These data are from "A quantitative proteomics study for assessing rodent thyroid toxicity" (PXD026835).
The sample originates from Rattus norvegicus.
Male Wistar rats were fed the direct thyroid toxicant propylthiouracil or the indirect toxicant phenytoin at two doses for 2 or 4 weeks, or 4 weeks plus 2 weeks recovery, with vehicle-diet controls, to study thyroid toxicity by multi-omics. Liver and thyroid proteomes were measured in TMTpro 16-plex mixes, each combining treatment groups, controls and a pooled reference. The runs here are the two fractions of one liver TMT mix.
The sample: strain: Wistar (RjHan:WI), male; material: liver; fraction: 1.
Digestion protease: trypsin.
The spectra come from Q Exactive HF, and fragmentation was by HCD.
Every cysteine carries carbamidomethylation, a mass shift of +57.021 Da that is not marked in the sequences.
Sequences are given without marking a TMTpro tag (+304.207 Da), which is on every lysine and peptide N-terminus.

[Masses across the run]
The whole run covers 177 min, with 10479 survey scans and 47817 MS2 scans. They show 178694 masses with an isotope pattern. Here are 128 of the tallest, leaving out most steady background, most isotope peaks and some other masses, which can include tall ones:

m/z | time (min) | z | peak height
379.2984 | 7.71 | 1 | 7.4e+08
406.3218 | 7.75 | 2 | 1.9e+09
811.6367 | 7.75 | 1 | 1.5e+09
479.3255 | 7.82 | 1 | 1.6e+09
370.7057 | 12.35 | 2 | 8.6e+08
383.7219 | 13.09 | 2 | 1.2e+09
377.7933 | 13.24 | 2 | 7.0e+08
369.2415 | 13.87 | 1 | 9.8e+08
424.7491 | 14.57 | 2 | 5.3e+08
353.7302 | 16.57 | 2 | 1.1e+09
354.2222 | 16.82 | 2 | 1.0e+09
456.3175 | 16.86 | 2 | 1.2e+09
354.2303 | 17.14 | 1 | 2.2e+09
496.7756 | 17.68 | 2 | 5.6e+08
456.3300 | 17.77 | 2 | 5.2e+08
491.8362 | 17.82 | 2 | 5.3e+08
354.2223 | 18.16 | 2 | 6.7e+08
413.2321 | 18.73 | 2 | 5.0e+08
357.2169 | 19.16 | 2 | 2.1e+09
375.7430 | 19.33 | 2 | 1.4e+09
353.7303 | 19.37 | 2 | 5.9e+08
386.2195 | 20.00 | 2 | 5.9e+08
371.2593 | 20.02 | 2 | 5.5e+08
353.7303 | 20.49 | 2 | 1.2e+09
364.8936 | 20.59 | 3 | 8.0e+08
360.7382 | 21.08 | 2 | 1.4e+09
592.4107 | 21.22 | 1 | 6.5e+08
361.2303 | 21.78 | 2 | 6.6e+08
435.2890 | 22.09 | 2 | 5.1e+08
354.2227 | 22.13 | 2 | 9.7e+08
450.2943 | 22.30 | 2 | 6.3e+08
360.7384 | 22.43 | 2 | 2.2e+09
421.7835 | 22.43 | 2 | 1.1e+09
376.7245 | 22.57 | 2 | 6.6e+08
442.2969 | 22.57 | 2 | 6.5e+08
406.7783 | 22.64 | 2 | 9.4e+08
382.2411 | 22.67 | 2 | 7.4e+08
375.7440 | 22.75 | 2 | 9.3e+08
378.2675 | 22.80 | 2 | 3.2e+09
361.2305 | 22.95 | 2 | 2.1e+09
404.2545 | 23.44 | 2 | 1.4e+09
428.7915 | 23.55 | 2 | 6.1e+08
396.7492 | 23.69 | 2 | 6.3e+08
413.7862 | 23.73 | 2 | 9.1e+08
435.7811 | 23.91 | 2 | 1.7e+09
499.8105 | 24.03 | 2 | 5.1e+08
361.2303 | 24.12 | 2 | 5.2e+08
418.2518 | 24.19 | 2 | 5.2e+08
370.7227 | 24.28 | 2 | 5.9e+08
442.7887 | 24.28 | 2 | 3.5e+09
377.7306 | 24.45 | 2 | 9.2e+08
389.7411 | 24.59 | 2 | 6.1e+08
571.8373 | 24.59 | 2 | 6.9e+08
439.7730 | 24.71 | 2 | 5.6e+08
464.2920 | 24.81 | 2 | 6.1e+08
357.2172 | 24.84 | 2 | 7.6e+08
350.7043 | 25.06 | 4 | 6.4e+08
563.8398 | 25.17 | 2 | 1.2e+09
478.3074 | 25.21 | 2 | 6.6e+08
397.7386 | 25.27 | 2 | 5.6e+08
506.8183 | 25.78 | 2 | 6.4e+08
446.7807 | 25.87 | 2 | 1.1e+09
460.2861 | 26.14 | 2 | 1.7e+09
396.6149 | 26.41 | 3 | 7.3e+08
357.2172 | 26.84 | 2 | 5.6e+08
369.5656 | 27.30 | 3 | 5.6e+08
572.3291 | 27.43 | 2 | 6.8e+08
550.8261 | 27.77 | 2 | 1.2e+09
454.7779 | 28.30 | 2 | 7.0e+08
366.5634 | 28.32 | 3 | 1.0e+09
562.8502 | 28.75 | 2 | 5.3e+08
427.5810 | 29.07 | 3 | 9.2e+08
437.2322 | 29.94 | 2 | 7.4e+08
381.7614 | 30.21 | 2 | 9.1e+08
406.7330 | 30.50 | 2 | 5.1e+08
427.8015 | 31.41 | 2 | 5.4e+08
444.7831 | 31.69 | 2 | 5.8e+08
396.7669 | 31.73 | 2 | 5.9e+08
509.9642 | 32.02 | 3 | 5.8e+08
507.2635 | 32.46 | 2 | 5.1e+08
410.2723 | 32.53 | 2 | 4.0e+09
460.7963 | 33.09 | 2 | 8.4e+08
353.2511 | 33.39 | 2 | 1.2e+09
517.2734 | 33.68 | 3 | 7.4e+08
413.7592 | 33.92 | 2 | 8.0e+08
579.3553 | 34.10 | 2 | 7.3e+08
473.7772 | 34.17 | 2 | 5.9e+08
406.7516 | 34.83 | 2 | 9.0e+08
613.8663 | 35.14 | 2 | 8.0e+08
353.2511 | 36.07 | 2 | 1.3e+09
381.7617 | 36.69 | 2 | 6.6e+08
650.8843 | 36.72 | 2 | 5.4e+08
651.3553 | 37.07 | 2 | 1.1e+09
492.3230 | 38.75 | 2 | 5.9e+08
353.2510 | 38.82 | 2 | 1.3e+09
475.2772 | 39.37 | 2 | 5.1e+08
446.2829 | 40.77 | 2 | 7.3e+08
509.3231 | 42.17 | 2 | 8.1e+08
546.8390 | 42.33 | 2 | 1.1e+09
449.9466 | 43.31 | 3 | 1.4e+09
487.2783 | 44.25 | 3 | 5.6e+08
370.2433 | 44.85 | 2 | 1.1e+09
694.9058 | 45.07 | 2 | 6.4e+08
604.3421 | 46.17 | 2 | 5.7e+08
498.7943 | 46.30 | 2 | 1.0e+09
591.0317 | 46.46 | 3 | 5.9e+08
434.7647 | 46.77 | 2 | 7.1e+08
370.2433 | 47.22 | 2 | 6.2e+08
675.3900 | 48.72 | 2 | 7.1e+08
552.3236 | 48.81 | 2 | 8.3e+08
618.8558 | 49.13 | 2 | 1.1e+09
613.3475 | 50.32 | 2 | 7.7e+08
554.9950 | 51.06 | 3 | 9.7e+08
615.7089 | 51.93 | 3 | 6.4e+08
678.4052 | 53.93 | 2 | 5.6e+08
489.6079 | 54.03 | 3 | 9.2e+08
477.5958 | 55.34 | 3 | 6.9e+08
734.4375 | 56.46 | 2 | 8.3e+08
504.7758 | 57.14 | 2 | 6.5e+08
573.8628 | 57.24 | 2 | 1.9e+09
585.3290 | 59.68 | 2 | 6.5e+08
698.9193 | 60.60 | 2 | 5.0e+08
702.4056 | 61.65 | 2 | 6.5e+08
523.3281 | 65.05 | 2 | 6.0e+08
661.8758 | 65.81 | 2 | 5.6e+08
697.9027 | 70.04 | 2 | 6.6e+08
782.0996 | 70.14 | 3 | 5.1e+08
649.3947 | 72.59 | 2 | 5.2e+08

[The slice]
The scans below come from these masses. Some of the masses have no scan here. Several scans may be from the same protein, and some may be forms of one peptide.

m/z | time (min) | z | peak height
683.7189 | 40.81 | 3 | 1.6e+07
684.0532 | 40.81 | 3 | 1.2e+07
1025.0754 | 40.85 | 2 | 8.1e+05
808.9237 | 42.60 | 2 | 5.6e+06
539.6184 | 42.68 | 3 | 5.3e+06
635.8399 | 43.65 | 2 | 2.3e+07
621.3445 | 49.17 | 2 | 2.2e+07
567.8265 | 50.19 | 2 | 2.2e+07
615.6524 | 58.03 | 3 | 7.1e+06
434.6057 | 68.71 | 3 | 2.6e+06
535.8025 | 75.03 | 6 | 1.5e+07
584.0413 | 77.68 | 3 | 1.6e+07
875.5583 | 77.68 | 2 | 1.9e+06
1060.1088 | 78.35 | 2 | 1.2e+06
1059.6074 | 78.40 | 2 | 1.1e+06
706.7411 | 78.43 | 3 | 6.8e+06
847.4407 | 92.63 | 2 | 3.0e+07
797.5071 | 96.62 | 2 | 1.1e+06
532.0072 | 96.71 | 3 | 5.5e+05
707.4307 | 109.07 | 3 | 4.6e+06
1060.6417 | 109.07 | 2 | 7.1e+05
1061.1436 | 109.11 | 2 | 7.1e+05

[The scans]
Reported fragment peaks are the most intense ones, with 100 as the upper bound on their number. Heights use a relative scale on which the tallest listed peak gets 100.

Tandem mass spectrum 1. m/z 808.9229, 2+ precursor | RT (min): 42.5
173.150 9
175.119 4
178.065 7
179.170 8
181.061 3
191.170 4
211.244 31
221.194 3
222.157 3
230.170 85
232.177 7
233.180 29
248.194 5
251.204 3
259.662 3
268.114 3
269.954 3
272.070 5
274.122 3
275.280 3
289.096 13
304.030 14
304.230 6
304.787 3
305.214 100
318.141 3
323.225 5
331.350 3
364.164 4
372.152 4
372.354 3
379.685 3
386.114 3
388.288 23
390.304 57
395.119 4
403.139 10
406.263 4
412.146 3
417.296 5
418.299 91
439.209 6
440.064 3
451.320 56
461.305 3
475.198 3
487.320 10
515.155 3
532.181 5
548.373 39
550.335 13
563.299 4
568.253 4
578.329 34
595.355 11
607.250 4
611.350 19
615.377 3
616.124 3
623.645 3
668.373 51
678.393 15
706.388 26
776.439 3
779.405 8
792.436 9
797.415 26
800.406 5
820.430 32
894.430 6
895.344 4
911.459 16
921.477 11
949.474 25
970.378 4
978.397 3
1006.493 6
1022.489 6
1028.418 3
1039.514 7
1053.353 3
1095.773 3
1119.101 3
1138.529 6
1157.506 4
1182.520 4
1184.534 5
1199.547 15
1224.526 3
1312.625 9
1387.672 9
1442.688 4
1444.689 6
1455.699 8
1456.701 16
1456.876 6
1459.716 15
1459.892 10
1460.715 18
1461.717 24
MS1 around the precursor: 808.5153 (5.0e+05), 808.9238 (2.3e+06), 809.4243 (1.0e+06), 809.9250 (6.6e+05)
Putative IDs:
* LCQNEGCK: 0.99
Peak annotations:
cleaved tag 305.214
b(1)+ 418.299
a(1)+ 390.304
y(1)+ 451.320
y(3)+ 668.373
b(2)+ 578.329
b(4)+ 820.430
b(3)+ 706.388
y(4)+ 797.415
b(5)+ 949.474
y(2)+ 611.350
y(5)+ 911.459
a(3)+ 678.393
y(7)+ 1199.547
a(2)+ 550.335
int. CQ 289.096
a(5)+ 921.477
int. CQN 403.139
a(4)+ 792.436
y(4)-H2O+ 779.405
y(6)+ 1039.514
y(5)-NH3+ 894.430
b(6)+ 1006.493
y(6)-NH3+ 1022.489
int. CQNE 532.181
p-NH3++ 800.406
int. QNE 372.152
y(7)-NH3+ 1182.520

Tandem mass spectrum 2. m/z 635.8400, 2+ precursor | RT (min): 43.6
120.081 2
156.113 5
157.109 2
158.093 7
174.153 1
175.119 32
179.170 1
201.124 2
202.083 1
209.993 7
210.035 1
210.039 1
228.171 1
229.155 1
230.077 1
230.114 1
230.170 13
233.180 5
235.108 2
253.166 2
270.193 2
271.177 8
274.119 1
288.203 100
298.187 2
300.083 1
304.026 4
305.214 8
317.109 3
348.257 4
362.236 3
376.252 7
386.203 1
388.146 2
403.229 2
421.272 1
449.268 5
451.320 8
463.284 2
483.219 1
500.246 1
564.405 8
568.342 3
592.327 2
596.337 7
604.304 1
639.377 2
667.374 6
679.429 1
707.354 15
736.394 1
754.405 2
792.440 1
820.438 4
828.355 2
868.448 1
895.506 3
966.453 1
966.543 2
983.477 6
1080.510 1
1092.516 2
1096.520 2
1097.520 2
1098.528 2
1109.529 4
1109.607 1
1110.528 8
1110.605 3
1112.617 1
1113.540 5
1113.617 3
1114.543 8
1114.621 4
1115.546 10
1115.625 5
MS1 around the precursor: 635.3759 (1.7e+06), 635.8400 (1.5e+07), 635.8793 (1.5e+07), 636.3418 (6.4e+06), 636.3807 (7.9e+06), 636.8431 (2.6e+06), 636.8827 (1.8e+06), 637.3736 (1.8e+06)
Putative IDs:
* GSFASNDIR: 0.99
Peak annotations:
y(2)+ 288.203
y(1)+ 175.119
y(2)-NH3+ 271.177
cleaved tag 305.214
b(3)+ 596.337
y(1)-NH3+ 158.093
b(7)+ 983.477
b(4)+ 667.374
b(2)+ 449.268
a(3)+ 568.342
b(1)+ 362.236
int. SND 317.109
b(5)+ 754.405
y(2)-H2O+ 270.193
int. ASND 388.146
y(3)+ 403.229
imm F 120.081
a(4)+ 639.377
int. SF 235.108
y(1)-H2O+ 157.109
int. ND 230.077
y(4)-NH3+ 500.246
a(2)+ 421.272
int. SN 202.083
b(5)-H2O+ 736.394
b(6)+ 868.448
y(3)-NH3+ 386.203
b(7)-NH3+ 966.453
y(5)+ 604.304

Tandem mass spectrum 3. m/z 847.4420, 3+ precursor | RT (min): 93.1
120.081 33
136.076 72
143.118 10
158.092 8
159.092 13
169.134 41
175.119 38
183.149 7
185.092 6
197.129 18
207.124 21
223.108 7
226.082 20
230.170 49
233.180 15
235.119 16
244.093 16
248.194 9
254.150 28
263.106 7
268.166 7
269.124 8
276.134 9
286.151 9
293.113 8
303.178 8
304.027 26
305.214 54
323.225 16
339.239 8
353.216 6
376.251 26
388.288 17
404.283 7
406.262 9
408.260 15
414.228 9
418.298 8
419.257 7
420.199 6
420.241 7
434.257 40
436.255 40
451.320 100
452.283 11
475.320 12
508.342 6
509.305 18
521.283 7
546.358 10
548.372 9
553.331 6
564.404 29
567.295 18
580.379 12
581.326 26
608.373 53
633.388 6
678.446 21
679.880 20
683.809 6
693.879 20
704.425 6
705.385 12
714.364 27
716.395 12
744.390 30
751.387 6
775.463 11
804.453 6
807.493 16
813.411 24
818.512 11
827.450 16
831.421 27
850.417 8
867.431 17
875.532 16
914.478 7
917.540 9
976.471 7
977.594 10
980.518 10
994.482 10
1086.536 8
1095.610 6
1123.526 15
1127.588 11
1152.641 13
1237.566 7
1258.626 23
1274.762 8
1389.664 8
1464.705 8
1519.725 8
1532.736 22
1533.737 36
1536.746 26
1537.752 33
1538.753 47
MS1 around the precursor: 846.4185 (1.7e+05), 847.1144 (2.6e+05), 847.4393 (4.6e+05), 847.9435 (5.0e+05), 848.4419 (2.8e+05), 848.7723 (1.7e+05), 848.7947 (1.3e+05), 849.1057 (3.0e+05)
Putative IDs:
* EFYSYENEPVGIENLK with an M+1 precursor: 0.80
* EFYSYEN(deam)EPVGIENLK: 0.10
The 1 Da shift has two readings: isotope or deamidation.
Peak annotations (first sequence):
y(1)+ 451.320
imm Y 136.076
cleaved tag 305.214
b(1)+ 434.257
imm F 120.081
b(3)+ 744.390
y(2)+ 564.404
int. PVG 254.150
b(4)+ 831.421
b(2)+ 581.326
b(4)-H2O+ 813.411
y(3)+ 678.446
y(4)+ 807.493
b(6)+ 1123.526
a(3)+ 716.395
y(6)+ 977.594
b(5)+ 994.482
a(1)+ 406.262
b(5)-H2O+ 976.471
b(7)+ 1237.566
a(2)+ 553.331

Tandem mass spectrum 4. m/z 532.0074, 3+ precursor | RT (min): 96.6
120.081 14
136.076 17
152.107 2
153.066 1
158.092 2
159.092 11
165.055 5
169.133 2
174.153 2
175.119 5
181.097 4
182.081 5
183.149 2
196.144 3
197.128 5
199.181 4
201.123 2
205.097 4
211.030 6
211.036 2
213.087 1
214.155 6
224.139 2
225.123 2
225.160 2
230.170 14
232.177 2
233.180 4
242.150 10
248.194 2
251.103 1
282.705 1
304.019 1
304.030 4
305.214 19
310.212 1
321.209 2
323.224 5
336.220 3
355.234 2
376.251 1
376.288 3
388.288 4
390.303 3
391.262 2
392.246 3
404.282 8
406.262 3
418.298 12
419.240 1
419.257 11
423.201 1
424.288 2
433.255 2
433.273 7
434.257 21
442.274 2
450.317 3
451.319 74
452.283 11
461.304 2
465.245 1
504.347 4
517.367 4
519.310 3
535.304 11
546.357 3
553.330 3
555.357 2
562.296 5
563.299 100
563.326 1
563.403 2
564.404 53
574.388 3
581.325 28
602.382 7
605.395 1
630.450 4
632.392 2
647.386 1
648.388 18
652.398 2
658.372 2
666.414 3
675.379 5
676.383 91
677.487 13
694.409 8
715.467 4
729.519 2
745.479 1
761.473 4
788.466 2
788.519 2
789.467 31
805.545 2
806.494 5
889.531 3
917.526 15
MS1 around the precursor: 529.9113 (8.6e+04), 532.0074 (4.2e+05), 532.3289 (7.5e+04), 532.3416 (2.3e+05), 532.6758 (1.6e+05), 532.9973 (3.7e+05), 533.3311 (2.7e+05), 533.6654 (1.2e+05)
Putative IDs:
* EEILQILK: 0.99
Peak annotations:
b(2)+ 563.299
b(3)+ 676.383
y(1)+ 451.319
y(2)+ 564.404
b(4)+ 789.467
b(1)+ 434.257
cleaved tag 305.214
a(3)+ 648.388
b(5)+ 917.526
y(3)+ 677.487
a(2)+ 535.304
int. LQ 242.150
int. LQ-CO 214.155
a(4)+ 761.473
a(5)+ 889.531
a(1)+ 406.262
y(4)-NH3+ 788.519
int. ILQ 355.234
b(3)-H2O+ 658.372
y(4)+ 805.545
y(2)++ 282.705

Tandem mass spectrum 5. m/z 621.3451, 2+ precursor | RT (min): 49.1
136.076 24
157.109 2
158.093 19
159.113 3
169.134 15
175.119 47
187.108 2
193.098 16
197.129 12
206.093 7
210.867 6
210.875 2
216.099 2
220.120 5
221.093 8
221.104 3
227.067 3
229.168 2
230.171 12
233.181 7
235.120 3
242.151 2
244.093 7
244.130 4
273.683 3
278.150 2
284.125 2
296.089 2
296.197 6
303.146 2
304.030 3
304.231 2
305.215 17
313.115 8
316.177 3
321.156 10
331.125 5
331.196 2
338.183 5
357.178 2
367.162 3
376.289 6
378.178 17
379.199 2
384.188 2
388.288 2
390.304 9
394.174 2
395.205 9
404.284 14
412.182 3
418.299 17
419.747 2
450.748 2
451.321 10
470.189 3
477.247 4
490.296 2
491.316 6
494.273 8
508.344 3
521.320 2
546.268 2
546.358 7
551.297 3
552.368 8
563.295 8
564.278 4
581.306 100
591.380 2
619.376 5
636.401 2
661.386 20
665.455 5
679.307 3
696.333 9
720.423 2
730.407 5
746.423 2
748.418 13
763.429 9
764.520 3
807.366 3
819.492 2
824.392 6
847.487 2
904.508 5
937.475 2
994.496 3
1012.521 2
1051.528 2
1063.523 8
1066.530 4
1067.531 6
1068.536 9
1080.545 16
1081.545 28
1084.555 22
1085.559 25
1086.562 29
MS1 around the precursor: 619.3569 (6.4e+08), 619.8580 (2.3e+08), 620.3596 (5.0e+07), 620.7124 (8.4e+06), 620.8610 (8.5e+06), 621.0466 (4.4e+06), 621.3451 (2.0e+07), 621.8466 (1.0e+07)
Putative IDs:
* LQDSVGYR: 0.99
Peak annotations:
y(5)+ 581.306
y(1)+ 175.119
imm Y 136.076
b(3)+ 661.386
y(1)-NH3+ 158.093
cleaved tag 305.215
y(3)-NH3+ 378.178
b(1)+ 418.299
int. GY-CO 193.098
b(4)+ 748.418
y(2)-NH3+ 321.156
a(1)+ 390.304
y(6)+ 696.333
y(3)+ 395.205
int. QDS-H2O 313.115
y(4)+ 494.273
int. GY 221.093
y(5)-H2O+ 563.295
int. QD 244.093
b(2)+ 546.358
y(7)+ 824.392
b(4)-H2O+ 730.407
b(6)+ 904.508
int. QDS 331.125
y(2)+ 338.183
int. SVG 244.130
y(5)-NH3+ 564.278
y(4)-NH3+ 477.247
int. SV-CO 159.113
y(7)-NH3+ 807.366
y(6)-NH3+ 679.307
a(5)+ 819.492
int. SV 187.108
int. QD-CO 216.099
b(5)+ 847.487
a(4)+ 720.423
y(1)-H2O+ 157.109

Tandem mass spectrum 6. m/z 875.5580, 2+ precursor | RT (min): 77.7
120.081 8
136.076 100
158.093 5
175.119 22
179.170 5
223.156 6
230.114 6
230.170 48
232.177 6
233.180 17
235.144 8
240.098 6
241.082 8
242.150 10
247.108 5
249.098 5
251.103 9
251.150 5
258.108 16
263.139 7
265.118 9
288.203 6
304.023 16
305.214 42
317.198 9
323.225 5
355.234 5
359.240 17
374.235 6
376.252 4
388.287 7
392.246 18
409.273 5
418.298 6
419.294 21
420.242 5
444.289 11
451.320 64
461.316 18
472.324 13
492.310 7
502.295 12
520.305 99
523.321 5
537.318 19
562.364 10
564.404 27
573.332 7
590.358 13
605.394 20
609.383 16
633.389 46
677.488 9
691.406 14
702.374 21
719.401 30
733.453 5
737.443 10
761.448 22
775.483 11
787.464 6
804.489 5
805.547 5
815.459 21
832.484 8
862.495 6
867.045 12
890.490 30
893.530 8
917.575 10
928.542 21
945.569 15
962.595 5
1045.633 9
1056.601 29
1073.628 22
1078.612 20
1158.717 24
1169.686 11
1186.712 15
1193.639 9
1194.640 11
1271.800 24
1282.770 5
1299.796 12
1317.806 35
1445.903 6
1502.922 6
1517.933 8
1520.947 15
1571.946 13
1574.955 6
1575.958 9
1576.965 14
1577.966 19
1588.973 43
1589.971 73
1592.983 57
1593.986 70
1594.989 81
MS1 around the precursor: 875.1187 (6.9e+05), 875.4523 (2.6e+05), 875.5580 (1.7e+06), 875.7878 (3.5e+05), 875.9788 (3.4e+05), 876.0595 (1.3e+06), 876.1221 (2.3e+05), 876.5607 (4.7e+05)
Compared with scan 4, this peptide measures about 156.10 Da heavier. Recurring here: that scan's y(1)+, y(2)+, y(3)+ and y(4)+. Moved by the same mass: that scan's b(1)+ to 590.358 (b(2)+ here), b(2)+ to 719.401 (b(3)+ here), b(3)+ to 832.484 (b(4)+ here), b(4)+ to 945.569 (b(5)+ here), b(5)+ to 1073.628 (b(6)+ here).
Putative IDs:
* REEILQILK: 0.99
Peak annotations:
y(1)+ 451.320
cleaved tag 305.214
b(3)+ 719.401
b(6)-NH3+ 1056.601
y(2)+ 564.404
y(8)-H2O+ 1271.800
a(7)+ 1158.717
b(6)+ 1073.628
b(3)-NH3+ 702.374
b(5)-NH3+ 928.542
b(4)-NH3+ 815.459
b(6)++ 537.318
b(1)+ 461.316
b(5)+ 945.569
b(7)+ 1186.712
a(3)+ 691.406
b(2)+ 590.358
p-NH3++ 867.045
b(8)+ 1299.796
b(7)-NH3+ 1169.686
a(2)+ 562.364
a(5)+ 917.575
y(3)+ 677.488
a(6)+ 1045.633
b(4)+ 832.484
b(2)-NH3+ 573.332
b(8)-NH3+ 1282.770
int. ILQ 355.234
a(4)+ 804.489
y(4)+ 805.547

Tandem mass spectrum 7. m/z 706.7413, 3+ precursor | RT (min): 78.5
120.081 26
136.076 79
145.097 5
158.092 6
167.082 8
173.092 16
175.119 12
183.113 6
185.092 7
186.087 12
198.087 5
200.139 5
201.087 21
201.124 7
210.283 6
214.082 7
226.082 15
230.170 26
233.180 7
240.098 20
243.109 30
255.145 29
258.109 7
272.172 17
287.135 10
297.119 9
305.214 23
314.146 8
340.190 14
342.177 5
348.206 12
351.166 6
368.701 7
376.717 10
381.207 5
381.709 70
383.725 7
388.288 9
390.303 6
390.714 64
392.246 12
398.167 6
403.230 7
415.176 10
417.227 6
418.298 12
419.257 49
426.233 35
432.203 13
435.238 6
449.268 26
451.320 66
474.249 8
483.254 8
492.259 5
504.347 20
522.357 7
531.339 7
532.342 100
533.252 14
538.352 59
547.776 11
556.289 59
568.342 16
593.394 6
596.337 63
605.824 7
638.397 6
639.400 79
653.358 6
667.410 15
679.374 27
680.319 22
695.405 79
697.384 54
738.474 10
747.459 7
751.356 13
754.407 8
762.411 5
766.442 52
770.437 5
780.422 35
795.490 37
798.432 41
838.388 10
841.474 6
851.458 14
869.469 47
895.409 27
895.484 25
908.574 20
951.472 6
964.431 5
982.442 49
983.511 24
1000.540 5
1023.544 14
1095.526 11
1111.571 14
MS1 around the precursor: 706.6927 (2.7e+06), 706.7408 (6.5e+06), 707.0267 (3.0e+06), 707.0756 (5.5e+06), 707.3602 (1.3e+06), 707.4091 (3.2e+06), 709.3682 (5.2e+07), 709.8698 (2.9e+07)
Putative IDs:
* SGFTTANQVLGVTSK: 0.99
Peak annotations:
y(3)+ 639.400
y(1)+ 451.320
b(3)+ 596.337
y(2)+ 538.352
b(4)+ 697.384
b(6)+ 869.469
b(5)+ 798.432
y(5)+ 795.490
b(5)-H2O+ 780.422
b(4)-H2O+ 679.374
b(2)+ 449.268
imm F 120.081
b(7)+ 983.511
cleaved tag 305.214
y(6)+ 908.574
a(3)+ 568.342
b(8)+ 1111.571
b(6)-H2O+ 851.458
b(1)+ 392.246
y(4)+ 738.474
int. TAN 287.135
int. ANQ 314.146
a(6)+ 841.474
a(5)+ 770.437
int. NQV 342.177

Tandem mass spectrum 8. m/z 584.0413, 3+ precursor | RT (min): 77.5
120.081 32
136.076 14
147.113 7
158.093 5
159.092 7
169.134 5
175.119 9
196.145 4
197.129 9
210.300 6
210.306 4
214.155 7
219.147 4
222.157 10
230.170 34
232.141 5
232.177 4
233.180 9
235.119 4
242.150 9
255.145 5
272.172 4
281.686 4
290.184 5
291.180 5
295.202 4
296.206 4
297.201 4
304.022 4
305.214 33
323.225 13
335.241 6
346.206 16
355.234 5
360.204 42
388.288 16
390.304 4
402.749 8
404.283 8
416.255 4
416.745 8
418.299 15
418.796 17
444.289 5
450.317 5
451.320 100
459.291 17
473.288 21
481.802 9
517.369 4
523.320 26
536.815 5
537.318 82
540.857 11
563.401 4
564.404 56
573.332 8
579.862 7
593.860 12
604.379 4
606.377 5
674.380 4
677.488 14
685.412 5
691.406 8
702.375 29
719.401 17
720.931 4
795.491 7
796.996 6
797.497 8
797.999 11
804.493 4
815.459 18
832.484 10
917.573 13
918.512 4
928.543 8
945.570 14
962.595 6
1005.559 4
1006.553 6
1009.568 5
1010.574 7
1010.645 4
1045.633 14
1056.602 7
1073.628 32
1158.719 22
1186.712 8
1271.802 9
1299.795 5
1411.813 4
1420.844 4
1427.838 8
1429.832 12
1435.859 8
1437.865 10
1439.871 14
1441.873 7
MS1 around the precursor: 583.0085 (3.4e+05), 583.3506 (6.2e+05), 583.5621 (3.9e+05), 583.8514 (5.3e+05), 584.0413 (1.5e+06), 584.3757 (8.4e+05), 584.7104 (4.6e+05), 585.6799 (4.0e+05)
Same neutral mass as scan 6, at another charge and at about the same time. Shared peaks include that scan's b(5)+, b(6)+, b(6)++, b(7)+, b(8)+, y(1)+, y(2)+ and y(3)+.
Putative IDs:
* REEILQILK: 0.99
Peak annotations:
y(1)+ 451.320
b(6)++ 537.318
y(2)+ 564.404
b(3)++ 360.204
cleaved tag 305.214
b(6)+ 1073.628
b(3)-NH3+ 702.375
a(7)+ 1158.719
b(5)++ 473.288
b(4)-NH3+ 815.459
b(3)+ 719.401
a(6)+ 1045.633
y(3)+ 677.488
b(5)+ 945.570
a(5)+ 917.573
b(7)++ 593.860
b(4)+ 832.484
a(8)+ 1271.802
int. LQ 242.150
a(3)+ 691.406
b(4)++ 416.745
b(7)+ 1186.712
b(5)-NH3+ 928.543
b(2)-NH3+ 573.332
int. LQ-CO 214.155
b(6)-NH3+ 1056.602
int. ILQ 355.234
b(8)+ 1299.795
a(4)+ 804.493

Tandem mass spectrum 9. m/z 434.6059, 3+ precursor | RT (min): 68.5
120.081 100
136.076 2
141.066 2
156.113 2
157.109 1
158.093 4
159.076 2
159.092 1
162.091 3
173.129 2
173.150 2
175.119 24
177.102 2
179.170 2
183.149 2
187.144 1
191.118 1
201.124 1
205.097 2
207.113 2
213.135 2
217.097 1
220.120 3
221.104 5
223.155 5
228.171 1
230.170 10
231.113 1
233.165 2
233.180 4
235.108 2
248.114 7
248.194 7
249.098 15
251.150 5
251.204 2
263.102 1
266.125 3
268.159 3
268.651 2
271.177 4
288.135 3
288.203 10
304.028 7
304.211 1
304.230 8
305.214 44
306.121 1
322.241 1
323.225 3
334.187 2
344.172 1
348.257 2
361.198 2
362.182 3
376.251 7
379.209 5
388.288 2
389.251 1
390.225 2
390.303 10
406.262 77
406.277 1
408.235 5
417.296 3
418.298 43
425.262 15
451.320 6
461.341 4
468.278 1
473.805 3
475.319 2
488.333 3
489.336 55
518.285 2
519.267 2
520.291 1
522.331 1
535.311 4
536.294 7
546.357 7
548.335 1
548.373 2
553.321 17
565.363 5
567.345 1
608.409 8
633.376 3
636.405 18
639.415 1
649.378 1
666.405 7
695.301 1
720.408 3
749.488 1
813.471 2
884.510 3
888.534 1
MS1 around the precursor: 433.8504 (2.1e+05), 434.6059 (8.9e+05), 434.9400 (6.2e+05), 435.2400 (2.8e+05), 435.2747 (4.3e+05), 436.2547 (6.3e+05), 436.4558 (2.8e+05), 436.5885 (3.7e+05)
Putative IDs:
* LAFIQHLR: 0.99
Peak annotations:
imm F 120.081
b(2)+ 489.336
cleaved tag 305.214
b(1)+ 418.298
y(1)+ 175.119
b(3)+ 636.405
y(4)+ 553.321
y(3)+ 425.262
a(1)+ 390.303
y(2)+ 288.203
a(3)+ 608.409
y(5)+ 666.405
y(4)-NH3+ 536.294
int. IQH 379.209
int. HL 251.150
y(3)-NH3+ 408.235
int. HL-CO 223.155
a(2)+ 461.341
y(2)-NH3+ 271.177
y(1)-NH3+ 158.093
y(4)-H2O+ 535.311
y(7)+ 884.510
int. QH 266.125
y(6)+ 813.471
y(3)++ 213.135
y(4)-NH3++ 268.651
y(1)-H2O+ 157.109
b(4)+ 749.488
y(5)-NH3+ 649.378

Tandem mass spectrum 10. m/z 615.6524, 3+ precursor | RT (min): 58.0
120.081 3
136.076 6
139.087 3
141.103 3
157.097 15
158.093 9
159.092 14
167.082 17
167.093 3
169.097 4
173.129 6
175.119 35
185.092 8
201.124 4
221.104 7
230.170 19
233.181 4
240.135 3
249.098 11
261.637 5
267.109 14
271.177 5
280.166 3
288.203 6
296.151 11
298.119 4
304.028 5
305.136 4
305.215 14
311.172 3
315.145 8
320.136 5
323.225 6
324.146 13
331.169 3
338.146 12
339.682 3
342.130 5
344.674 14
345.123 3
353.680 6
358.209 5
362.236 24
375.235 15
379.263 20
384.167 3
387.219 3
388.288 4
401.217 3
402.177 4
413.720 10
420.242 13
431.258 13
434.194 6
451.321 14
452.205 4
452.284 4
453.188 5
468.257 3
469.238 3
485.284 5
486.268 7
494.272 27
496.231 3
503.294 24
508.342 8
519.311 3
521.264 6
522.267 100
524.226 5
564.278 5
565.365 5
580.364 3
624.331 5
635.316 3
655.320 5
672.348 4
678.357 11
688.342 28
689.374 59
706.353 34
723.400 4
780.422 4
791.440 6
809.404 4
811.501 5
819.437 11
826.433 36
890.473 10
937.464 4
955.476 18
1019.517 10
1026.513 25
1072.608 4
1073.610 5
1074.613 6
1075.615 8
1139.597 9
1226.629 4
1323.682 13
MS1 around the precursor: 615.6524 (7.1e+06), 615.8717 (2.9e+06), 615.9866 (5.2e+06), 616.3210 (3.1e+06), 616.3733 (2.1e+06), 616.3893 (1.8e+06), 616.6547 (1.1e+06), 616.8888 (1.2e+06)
Putative IDs:
* GCPSLAEHWQSIR: 0.99
Peak annotations:
b(2)+ 522.267
y(5)+ 689.374
y(6)+ 826.433
y(1)+ 175.119
b(4)+ 706.353
b(4)-H2O+ 688.342
a(2)+ 494.272
y(8)+ 1026.513
b(1)+ 362.236
y(4)+ 503.294
y(7)+ 955.476
int. PS-H2O 167.082
int. PS-CO 157.097
y(3)+ 375.235
cleaved tag 305.215
imm W 159.092
int. EH 267.109
y(11)+ 1323.682
int. HW 324.146
int. AEH 338.146
int. EH-H2O 249.098
a(4)+ 678.357
b(5)+ 819.437
int. HW-CO 296.151
b(7)+ 1019.517
y(6)++ 413.720
b(6)+ 890.473
y(9)+ 1139.597
y(1)-NH3+ 158.093
int. PS 185.092
int. WQ 315.145
y(4)-NH3+ 486.268
int. SL-CO 173.129
y(2)+ 288.203
a(5)+ 791.440
int. AEH-H2O 320.136
y(2)-NH3+ 271.177
int. EHW 453.188
y(4)-H2O+ 485.284
int. AEHW 524.226
y(3)-NH3+ 358.209
int. SL 201.124
int. WQS 402.177
y(5)-NH3+ 672.348
y(10)+ 1226.629
y(6)-NH3+ 809.404
y(7)-H2O+ 937.464
int. HWQ 452.205
int. WQS-H2O 384.167
int. CPS 345.123
int. PSLAEH 635.316
y(7)-H2O++ 469.238

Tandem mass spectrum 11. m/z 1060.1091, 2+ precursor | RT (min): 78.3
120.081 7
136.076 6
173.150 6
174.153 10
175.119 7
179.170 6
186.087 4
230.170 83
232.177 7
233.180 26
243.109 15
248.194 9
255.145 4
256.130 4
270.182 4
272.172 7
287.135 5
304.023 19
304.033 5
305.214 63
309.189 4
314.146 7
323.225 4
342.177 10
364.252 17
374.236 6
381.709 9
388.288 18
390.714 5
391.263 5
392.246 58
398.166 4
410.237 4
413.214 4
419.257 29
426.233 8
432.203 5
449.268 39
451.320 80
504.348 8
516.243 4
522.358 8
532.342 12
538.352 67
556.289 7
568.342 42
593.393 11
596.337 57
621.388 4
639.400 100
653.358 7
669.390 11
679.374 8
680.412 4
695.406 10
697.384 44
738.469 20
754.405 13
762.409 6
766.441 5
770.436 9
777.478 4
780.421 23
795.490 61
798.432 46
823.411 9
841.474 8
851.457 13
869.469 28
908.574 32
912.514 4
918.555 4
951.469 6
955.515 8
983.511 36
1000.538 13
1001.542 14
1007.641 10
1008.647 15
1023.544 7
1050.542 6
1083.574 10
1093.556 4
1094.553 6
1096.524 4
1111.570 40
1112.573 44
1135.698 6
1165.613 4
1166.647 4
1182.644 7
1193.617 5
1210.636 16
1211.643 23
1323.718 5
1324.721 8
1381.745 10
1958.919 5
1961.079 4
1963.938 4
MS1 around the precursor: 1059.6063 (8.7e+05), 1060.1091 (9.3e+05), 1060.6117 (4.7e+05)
Putative IDs:
* SGFTTANQVLGVTSK with an M+1 precursor: 0.99
Peak annotations:
y(3)+ 639.400
y(1)+ 451.320
y(2)+ 538.352
cleaved tag 305.214
y(5)+ 795.490
b(1)+ 392.246
b(3)+ 596.337
b(5)+ 798.432
b(4)+ 697.384
b(8)+ 13C 1112.573
a(3)+ 568.342
b(8)+ 1111.570
b(2)+ 449.268
b(7)+ 983.511
y(6)+ 908.574
b(6)+ 869.469
b(5)-H2O+ 780.421
b(9)+ 13C 1211.643
y(4)+ 738.469
a(1)+ 364.252
b(9)+ 1210.636
y(7)+ 13C 1008.647
int. NQ 243.109
b(6)-H2O+ 851.457
a(4)+ 669.390
int. NQV 342.177
y(7)+ 1007.641
a(8)+ 1083.574
a(5)+ 770.436
b(4)-H2O+ 679.374
a(6)+ 841.474
b(10)+ 13C 1324.721
a(7)+ 955.515
a(9)+ 1182.644
imm F 120.081
int. ANQ 314.146
b(8)-NH3+ 1094.553
y(8)+ 1135.698
int. TAN 287.135
b(10)+ 1323.718
b(9)-NH3+ 1193.617
y(5)-H2O+ 777.478
int. AN 186.087
b(8)-H2O+ 1093.556
y(3)-H2O+ 621.388
int. ANQV 413.214
int. VLG 270.182

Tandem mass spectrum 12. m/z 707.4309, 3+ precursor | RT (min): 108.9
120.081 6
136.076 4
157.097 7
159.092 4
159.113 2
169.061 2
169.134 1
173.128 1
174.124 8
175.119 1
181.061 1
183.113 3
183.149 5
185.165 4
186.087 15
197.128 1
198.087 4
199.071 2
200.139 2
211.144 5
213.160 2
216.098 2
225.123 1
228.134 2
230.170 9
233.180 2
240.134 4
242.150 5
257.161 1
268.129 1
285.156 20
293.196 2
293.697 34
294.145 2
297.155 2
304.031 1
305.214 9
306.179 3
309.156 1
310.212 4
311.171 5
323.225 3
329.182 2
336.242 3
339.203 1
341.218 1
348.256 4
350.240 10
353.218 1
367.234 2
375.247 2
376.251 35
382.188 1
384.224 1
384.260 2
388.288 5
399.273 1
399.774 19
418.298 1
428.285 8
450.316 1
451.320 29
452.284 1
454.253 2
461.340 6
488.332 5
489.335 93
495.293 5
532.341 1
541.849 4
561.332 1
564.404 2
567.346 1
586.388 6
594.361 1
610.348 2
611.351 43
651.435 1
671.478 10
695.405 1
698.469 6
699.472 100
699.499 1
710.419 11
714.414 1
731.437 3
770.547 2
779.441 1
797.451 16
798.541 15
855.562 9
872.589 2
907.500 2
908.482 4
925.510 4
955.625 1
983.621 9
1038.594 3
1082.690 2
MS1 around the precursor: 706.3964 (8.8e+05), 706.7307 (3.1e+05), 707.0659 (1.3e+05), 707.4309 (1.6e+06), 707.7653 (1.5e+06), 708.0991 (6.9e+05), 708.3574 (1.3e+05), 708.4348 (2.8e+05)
Putative IDs:
* AIPIVGQVLQSVCK: 0.99
Peak annotations:
b(4)+ 699.472
b(2)+ 489.335
y(2)+ 611.351
b(1)+ 376.251
y(1)+ 451.320
int. VGQ 285.156
y(4)+ 797.451
int. GQ 186.087
b(5)+ 798.541
y(3)+ 710.419
a(4)+ 671.478
b(6)+ 855.562
cleaved tag 305.214
b(7)+ 983.621
int. VG 157.097
a(2)+ 461.340
b(3)+ 586.388
int. LQS-H2O 311.171
int. LQ 242.150
int. IP 211.144
int. IP-CO 183.149
int. PIVGQ 495.293
a(1)+ 348.256
int. QS-H2O 198.087
y(5)+ 925.510
int. PIV 310.212
y(5)-NH3+ 908.482
int. IV-CO 185.165
y(6)+ 1038.594
y(2)++ 306.179
int. IV 213.160
int. QV-CO 200.139
b(8)+ 1082.690
int. QV 228.134
int. QS 216.098
int. LQS 329.182
y(5)-H2O++ 454.253
y(5)-H2O+ 907.500
a(5)+ 770.547
int. PIVG 367.234
int. VGQV 384.224
int. PIVGQV 594.361
a(7)+ 955.625
int. QVL 341.218
y(4)-H2O+ 779.441

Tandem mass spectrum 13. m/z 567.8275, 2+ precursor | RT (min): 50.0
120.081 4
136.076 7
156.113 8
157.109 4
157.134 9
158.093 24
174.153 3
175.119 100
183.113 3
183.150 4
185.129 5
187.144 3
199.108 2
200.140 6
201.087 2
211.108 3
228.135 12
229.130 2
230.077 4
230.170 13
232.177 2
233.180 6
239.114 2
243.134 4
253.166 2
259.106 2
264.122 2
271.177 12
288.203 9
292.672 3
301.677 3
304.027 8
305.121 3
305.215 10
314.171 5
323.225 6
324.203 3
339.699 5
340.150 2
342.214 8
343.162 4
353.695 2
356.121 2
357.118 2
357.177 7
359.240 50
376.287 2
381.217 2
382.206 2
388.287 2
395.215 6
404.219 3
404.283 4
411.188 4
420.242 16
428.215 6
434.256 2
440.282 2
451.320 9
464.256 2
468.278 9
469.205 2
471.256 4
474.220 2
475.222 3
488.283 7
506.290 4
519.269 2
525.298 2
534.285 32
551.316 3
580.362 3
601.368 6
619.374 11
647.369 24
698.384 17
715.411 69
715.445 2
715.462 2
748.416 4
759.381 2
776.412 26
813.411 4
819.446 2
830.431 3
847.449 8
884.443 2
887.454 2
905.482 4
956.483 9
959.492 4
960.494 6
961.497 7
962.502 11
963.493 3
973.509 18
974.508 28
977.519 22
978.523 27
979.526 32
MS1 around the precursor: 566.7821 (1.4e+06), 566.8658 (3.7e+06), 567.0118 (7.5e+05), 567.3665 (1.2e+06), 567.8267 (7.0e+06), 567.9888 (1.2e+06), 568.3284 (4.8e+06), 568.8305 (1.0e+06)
Putative IDs:
* DNLEALR: 0.99
Peak annotations:
y(1)+ 175.119
y(6)+ 715.411
y(3)+ 359.240
b(2)+ 534.285
b(4)+ 776.412
y(1)-NH3+ 158.093
b(3)+ 647.369
y(6)-NH3+ 698.384
b(1)+ 420.242
y(2)-NH3+ 271.177
int. NL 228.135
a(3)+ 619.374
cleaved tag 305.215
y(2)+ 288.203
int. AL-CO 157.134
y(3)-NH3+ 342.214
b(5)+ 847.449
int. NLE 357.177
y(4)+ 488.283
int. NLEA 428.215
int. NL-CO 200.140
y(5)+ 601.368
int. LEA 314.171
int. AL 185.129
a(2)+ 506.290
a(4)+ 748.416
y(1)-H2O+ 157.109
y(4)-NH3+ 471.256
int. LE 243.134
y(5)-NH3++ 292.672
int. EA 201.087
b(4)-NH3+ 759.381

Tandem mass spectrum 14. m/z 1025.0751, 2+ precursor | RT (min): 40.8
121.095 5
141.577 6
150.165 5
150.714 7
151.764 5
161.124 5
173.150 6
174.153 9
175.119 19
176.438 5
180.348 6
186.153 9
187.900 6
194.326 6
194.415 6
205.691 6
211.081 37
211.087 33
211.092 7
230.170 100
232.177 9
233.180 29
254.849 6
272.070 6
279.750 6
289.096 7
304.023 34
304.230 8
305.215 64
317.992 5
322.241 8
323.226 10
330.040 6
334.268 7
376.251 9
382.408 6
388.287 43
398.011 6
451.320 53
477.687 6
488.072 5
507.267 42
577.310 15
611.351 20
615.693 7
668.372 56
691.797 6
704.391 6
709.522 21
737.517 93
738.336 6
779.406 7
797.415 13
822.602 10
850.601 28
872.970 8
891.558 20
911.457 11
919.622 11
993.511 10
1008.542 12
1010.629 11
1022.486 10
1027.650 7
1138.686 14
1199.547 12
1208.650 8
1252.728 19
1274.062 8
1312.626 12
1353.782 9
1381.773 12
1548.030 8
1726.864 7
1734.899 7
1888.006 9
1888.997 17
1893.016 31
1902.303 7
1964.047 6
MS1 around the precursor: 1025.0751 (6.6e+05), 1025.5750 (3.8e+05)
Against scan 1, the neutral mass is about 432.30 Da heavier. Recurring here: scan 1's y(1)+, y(2)+, y(3)+, y(4)+, y(5)+ and y(7)+. Moved by the same mass: that scan's b(1)+ to 850.601 (b(2)+ here), b(2)+ to 1010.629 (b(3)+ here), b(3)+ to 1138.686 (b(4)+ here), b(4)+ to 1252.728 (b(5)+ here), b(5)+ to 1381.773 (b(6)+ here).
Putative IDs:
* KLCQNEGCK: 0.99
Peak annotations:
b(1)+ 737.517
cleaved tag 305.215
y(3)+ 668.372
y(1)+ 451.320
b(2)+ 850.601
a(1)+ 709.522
y(2)+ 611.351
b(5)+ 1252.728
b(4)+ 1138.686
y(4)+ 797.415
y(8)+ 1312.626
y(7)+ 1199.547
b(6)+ 1381.773
b(3)+ 1010.629
y(5)+ 911.457
a(2)+ 822.602
y(6)-NH3+ 1022.486
a(6)+ 1353.782
y(4)-H2O+ 779.406

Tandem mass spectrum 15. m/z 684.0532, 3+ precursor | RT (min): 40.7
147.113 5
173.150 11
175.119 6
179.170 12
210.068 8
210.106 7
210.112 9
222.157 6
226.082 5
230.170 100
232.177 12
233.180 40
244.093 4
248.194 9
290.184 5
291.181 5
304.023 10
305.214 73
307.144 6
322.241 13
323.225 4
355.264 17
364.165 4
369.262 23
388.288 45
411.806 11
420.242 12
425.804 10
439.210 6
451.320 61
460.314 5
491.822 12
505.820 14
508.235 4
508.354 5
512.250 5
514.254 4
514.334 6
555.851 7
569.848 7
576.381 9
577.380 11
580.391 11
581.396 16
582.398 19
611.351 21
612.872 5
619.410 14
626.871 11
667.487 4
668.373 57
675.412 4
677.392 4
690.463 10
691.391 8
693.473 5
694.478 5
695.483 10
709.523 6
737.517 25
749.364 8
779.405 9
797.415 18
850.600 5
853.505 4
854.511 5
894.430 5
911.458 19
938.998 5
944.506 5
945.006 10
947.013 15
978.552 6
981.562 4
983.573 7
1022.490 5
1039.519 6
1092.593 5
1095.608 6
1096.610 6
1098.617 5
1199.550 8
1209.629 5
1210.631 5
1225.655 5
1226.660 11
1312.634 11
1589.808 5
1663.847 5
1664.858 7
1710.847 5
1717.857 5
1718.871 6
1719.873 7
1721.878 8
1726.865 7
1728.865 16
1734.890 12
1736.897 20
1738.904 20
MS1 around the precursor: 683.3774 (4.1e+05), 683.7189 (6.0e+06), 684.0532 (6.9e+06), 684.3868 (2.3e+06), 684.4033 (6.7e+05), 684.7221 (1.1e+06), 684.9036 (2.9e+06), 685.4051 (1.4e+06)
Putative IDs:
* KLCQNEGCK with an M+1 precursor: 0.99
Peak annotations:
cleaved tag 305.214
y(1)+ 451.320
y(3)+ 668.373
b(1)+ 737.517
b(1)++ 369.262
y(2)+ 611.351
y(5)+ 911.458
y(4)+ 797.415
b(3)++ 505.820
b(5)++ 626.871
y(8)+ 1312.634
b(2)++ 425.804
y(4)-H2O+ 779.405
b(6)++ 691.391
y(7)+ 1199.550
b(4)++ 569.848
y(6)+ 1039.519
a(1)+ 709.523
y(6)-NH3+ 1022.490
b(2)+ 850.600
y(5)-NH3+ 894.430

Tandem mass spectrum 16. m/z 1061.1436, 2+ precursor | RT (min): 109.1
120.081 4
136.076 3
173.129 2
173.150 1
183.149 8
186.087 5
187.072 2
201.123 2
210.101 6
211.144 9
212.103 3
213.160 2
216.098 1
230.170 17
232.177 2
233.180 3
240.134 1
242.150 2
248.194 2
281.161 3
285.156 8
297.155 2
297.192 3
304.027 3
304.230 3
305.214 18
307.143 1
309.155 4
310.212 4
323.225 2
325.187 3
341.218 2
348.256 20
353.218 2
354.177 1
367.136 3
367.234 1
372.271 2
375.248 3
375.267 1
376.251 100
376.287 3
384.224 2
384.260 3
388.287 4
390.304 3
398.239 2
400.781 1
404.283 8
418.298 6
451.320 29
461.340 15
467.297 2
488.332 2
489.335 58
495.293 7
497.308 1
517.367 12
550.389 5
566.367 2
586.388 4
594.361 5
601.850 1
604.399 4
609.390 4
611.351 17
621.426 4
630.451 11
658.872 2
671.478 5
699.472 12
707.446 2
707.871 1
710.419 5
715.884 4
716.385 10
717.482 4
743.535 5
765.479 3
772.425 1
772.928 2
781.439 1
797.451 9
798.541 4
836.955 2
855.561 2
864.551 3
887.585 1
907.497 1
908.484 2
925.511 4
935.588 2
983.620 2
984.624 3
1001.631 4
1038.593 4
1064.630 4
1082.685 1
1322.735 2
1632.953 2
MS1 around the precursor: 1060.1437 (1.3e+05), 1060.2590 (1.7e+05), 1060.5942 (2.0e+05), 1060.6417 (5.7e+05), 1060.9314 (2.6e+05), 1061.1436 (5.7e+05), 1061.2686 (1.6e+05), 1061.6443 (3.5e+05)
Putative IDs:
* AIPIVGQVLQSVCK with an M+1 precursor: 0.99
Peak annotations:
b(1)+ 376.251
b(2)+ 489.335
y(1)+ 451.320
a(1)+ 348.256
cleaved tag 305.214
y(2)+ 611.351
a(2)+ 461.340
b(4)+ 699.472
y(4)+ 797.451
int. IP 211.144
int. VGQ 285.156
int. IP-CO 183.149
int. PIVGQ 495.293
int. GQ 186.087
int. PIVGQV 594.361
a(4)+ 671.478
y(3)+ 710.419
int. PIV 310.212
b(5)+ 798.541
y(5)+ 925.511
b(3)+ 586.388
y(6)+ 1038.593
b(7)+ 13C 984.624
int. IVGQ 398.239
y(5)-NH3+ 908.484
b(7)+ 983.620
int. IV 213.160
int. LQ 242.150
int. QVL 341.218
int. VGQV 384.224
b(6)+ 855.561
y(9)+ 1322.735
int. QS 216.098
b(8)+ 1082.685
int. PIVG 367.234
y(5)-H2O+ 907.497

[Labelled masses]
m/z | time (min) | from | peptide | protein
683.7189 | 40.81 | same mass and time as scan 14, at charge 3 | KLCQNEGCK | Mttp
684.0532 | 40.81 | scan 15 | KLCQNEGCK with an M+1 precursor | Mttp
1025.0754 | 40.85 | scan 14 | KLCQNEGCK | Mttp
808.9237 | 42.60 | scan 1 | LCQNEGCK | Mttp
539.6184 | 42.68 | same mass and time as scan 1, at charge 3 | LCQNEGCK | Mttp
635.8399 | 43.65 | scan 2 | GSFASNDIR | Mttp
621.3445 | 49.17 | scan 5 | LQDSVGYR | Mttp
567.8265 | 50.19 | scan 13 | DNLEALR | Mttp
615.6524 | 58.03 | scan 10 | GCPSLAEHWQSIR | Mttp
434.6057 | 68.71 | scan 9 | LAFIQHLR | Mttp
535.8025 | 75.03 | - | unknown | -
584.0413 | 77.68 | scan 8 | REEILQILK | Mttp
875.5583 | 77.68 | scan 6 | REEILQILK | Mttp
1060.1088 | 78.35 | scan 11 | SGFTTANQVLGVTSK with an M+1 precursor | Mttp
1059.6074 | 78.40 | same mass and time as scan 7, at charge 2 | SGFTTANQVLGVTSK | Mttp
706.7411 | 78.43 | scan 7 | SGFTTANQVLGVTSK | Mttp
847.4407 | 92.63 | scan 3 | EFYSYENEPVGIENLK with an M+1 precursor (uncertain) | Mttp
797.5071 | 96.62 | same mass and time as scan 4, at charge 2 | EEILQILK | Mttp
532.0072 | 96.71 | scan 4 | EEILQILK | Mttp
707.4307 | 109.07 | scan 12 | AIPIVGQVLQSVCK | Mttp
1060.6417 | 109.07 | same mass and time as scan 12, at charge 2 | AIPIVGQVLQSVCK | Mttp
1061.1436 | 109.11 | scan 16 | AIPIVGQVLQSVCK with an M+1 precursor | Mttp

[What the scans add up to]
- Scans 1, 2, 3, 4, 5, 6, 7, 8, 9, 10, 11, 12, 13, 14, 15 and 16: 12 peptides of Microsomal triglyceride transfer protein large subunit (Mttp, D4A1W8). These scans cover residues 51-58, 114-120, 134-149, 199-213, 286-312, 330-337, 341-349, 417-425 and 438-446 of its 896 residues.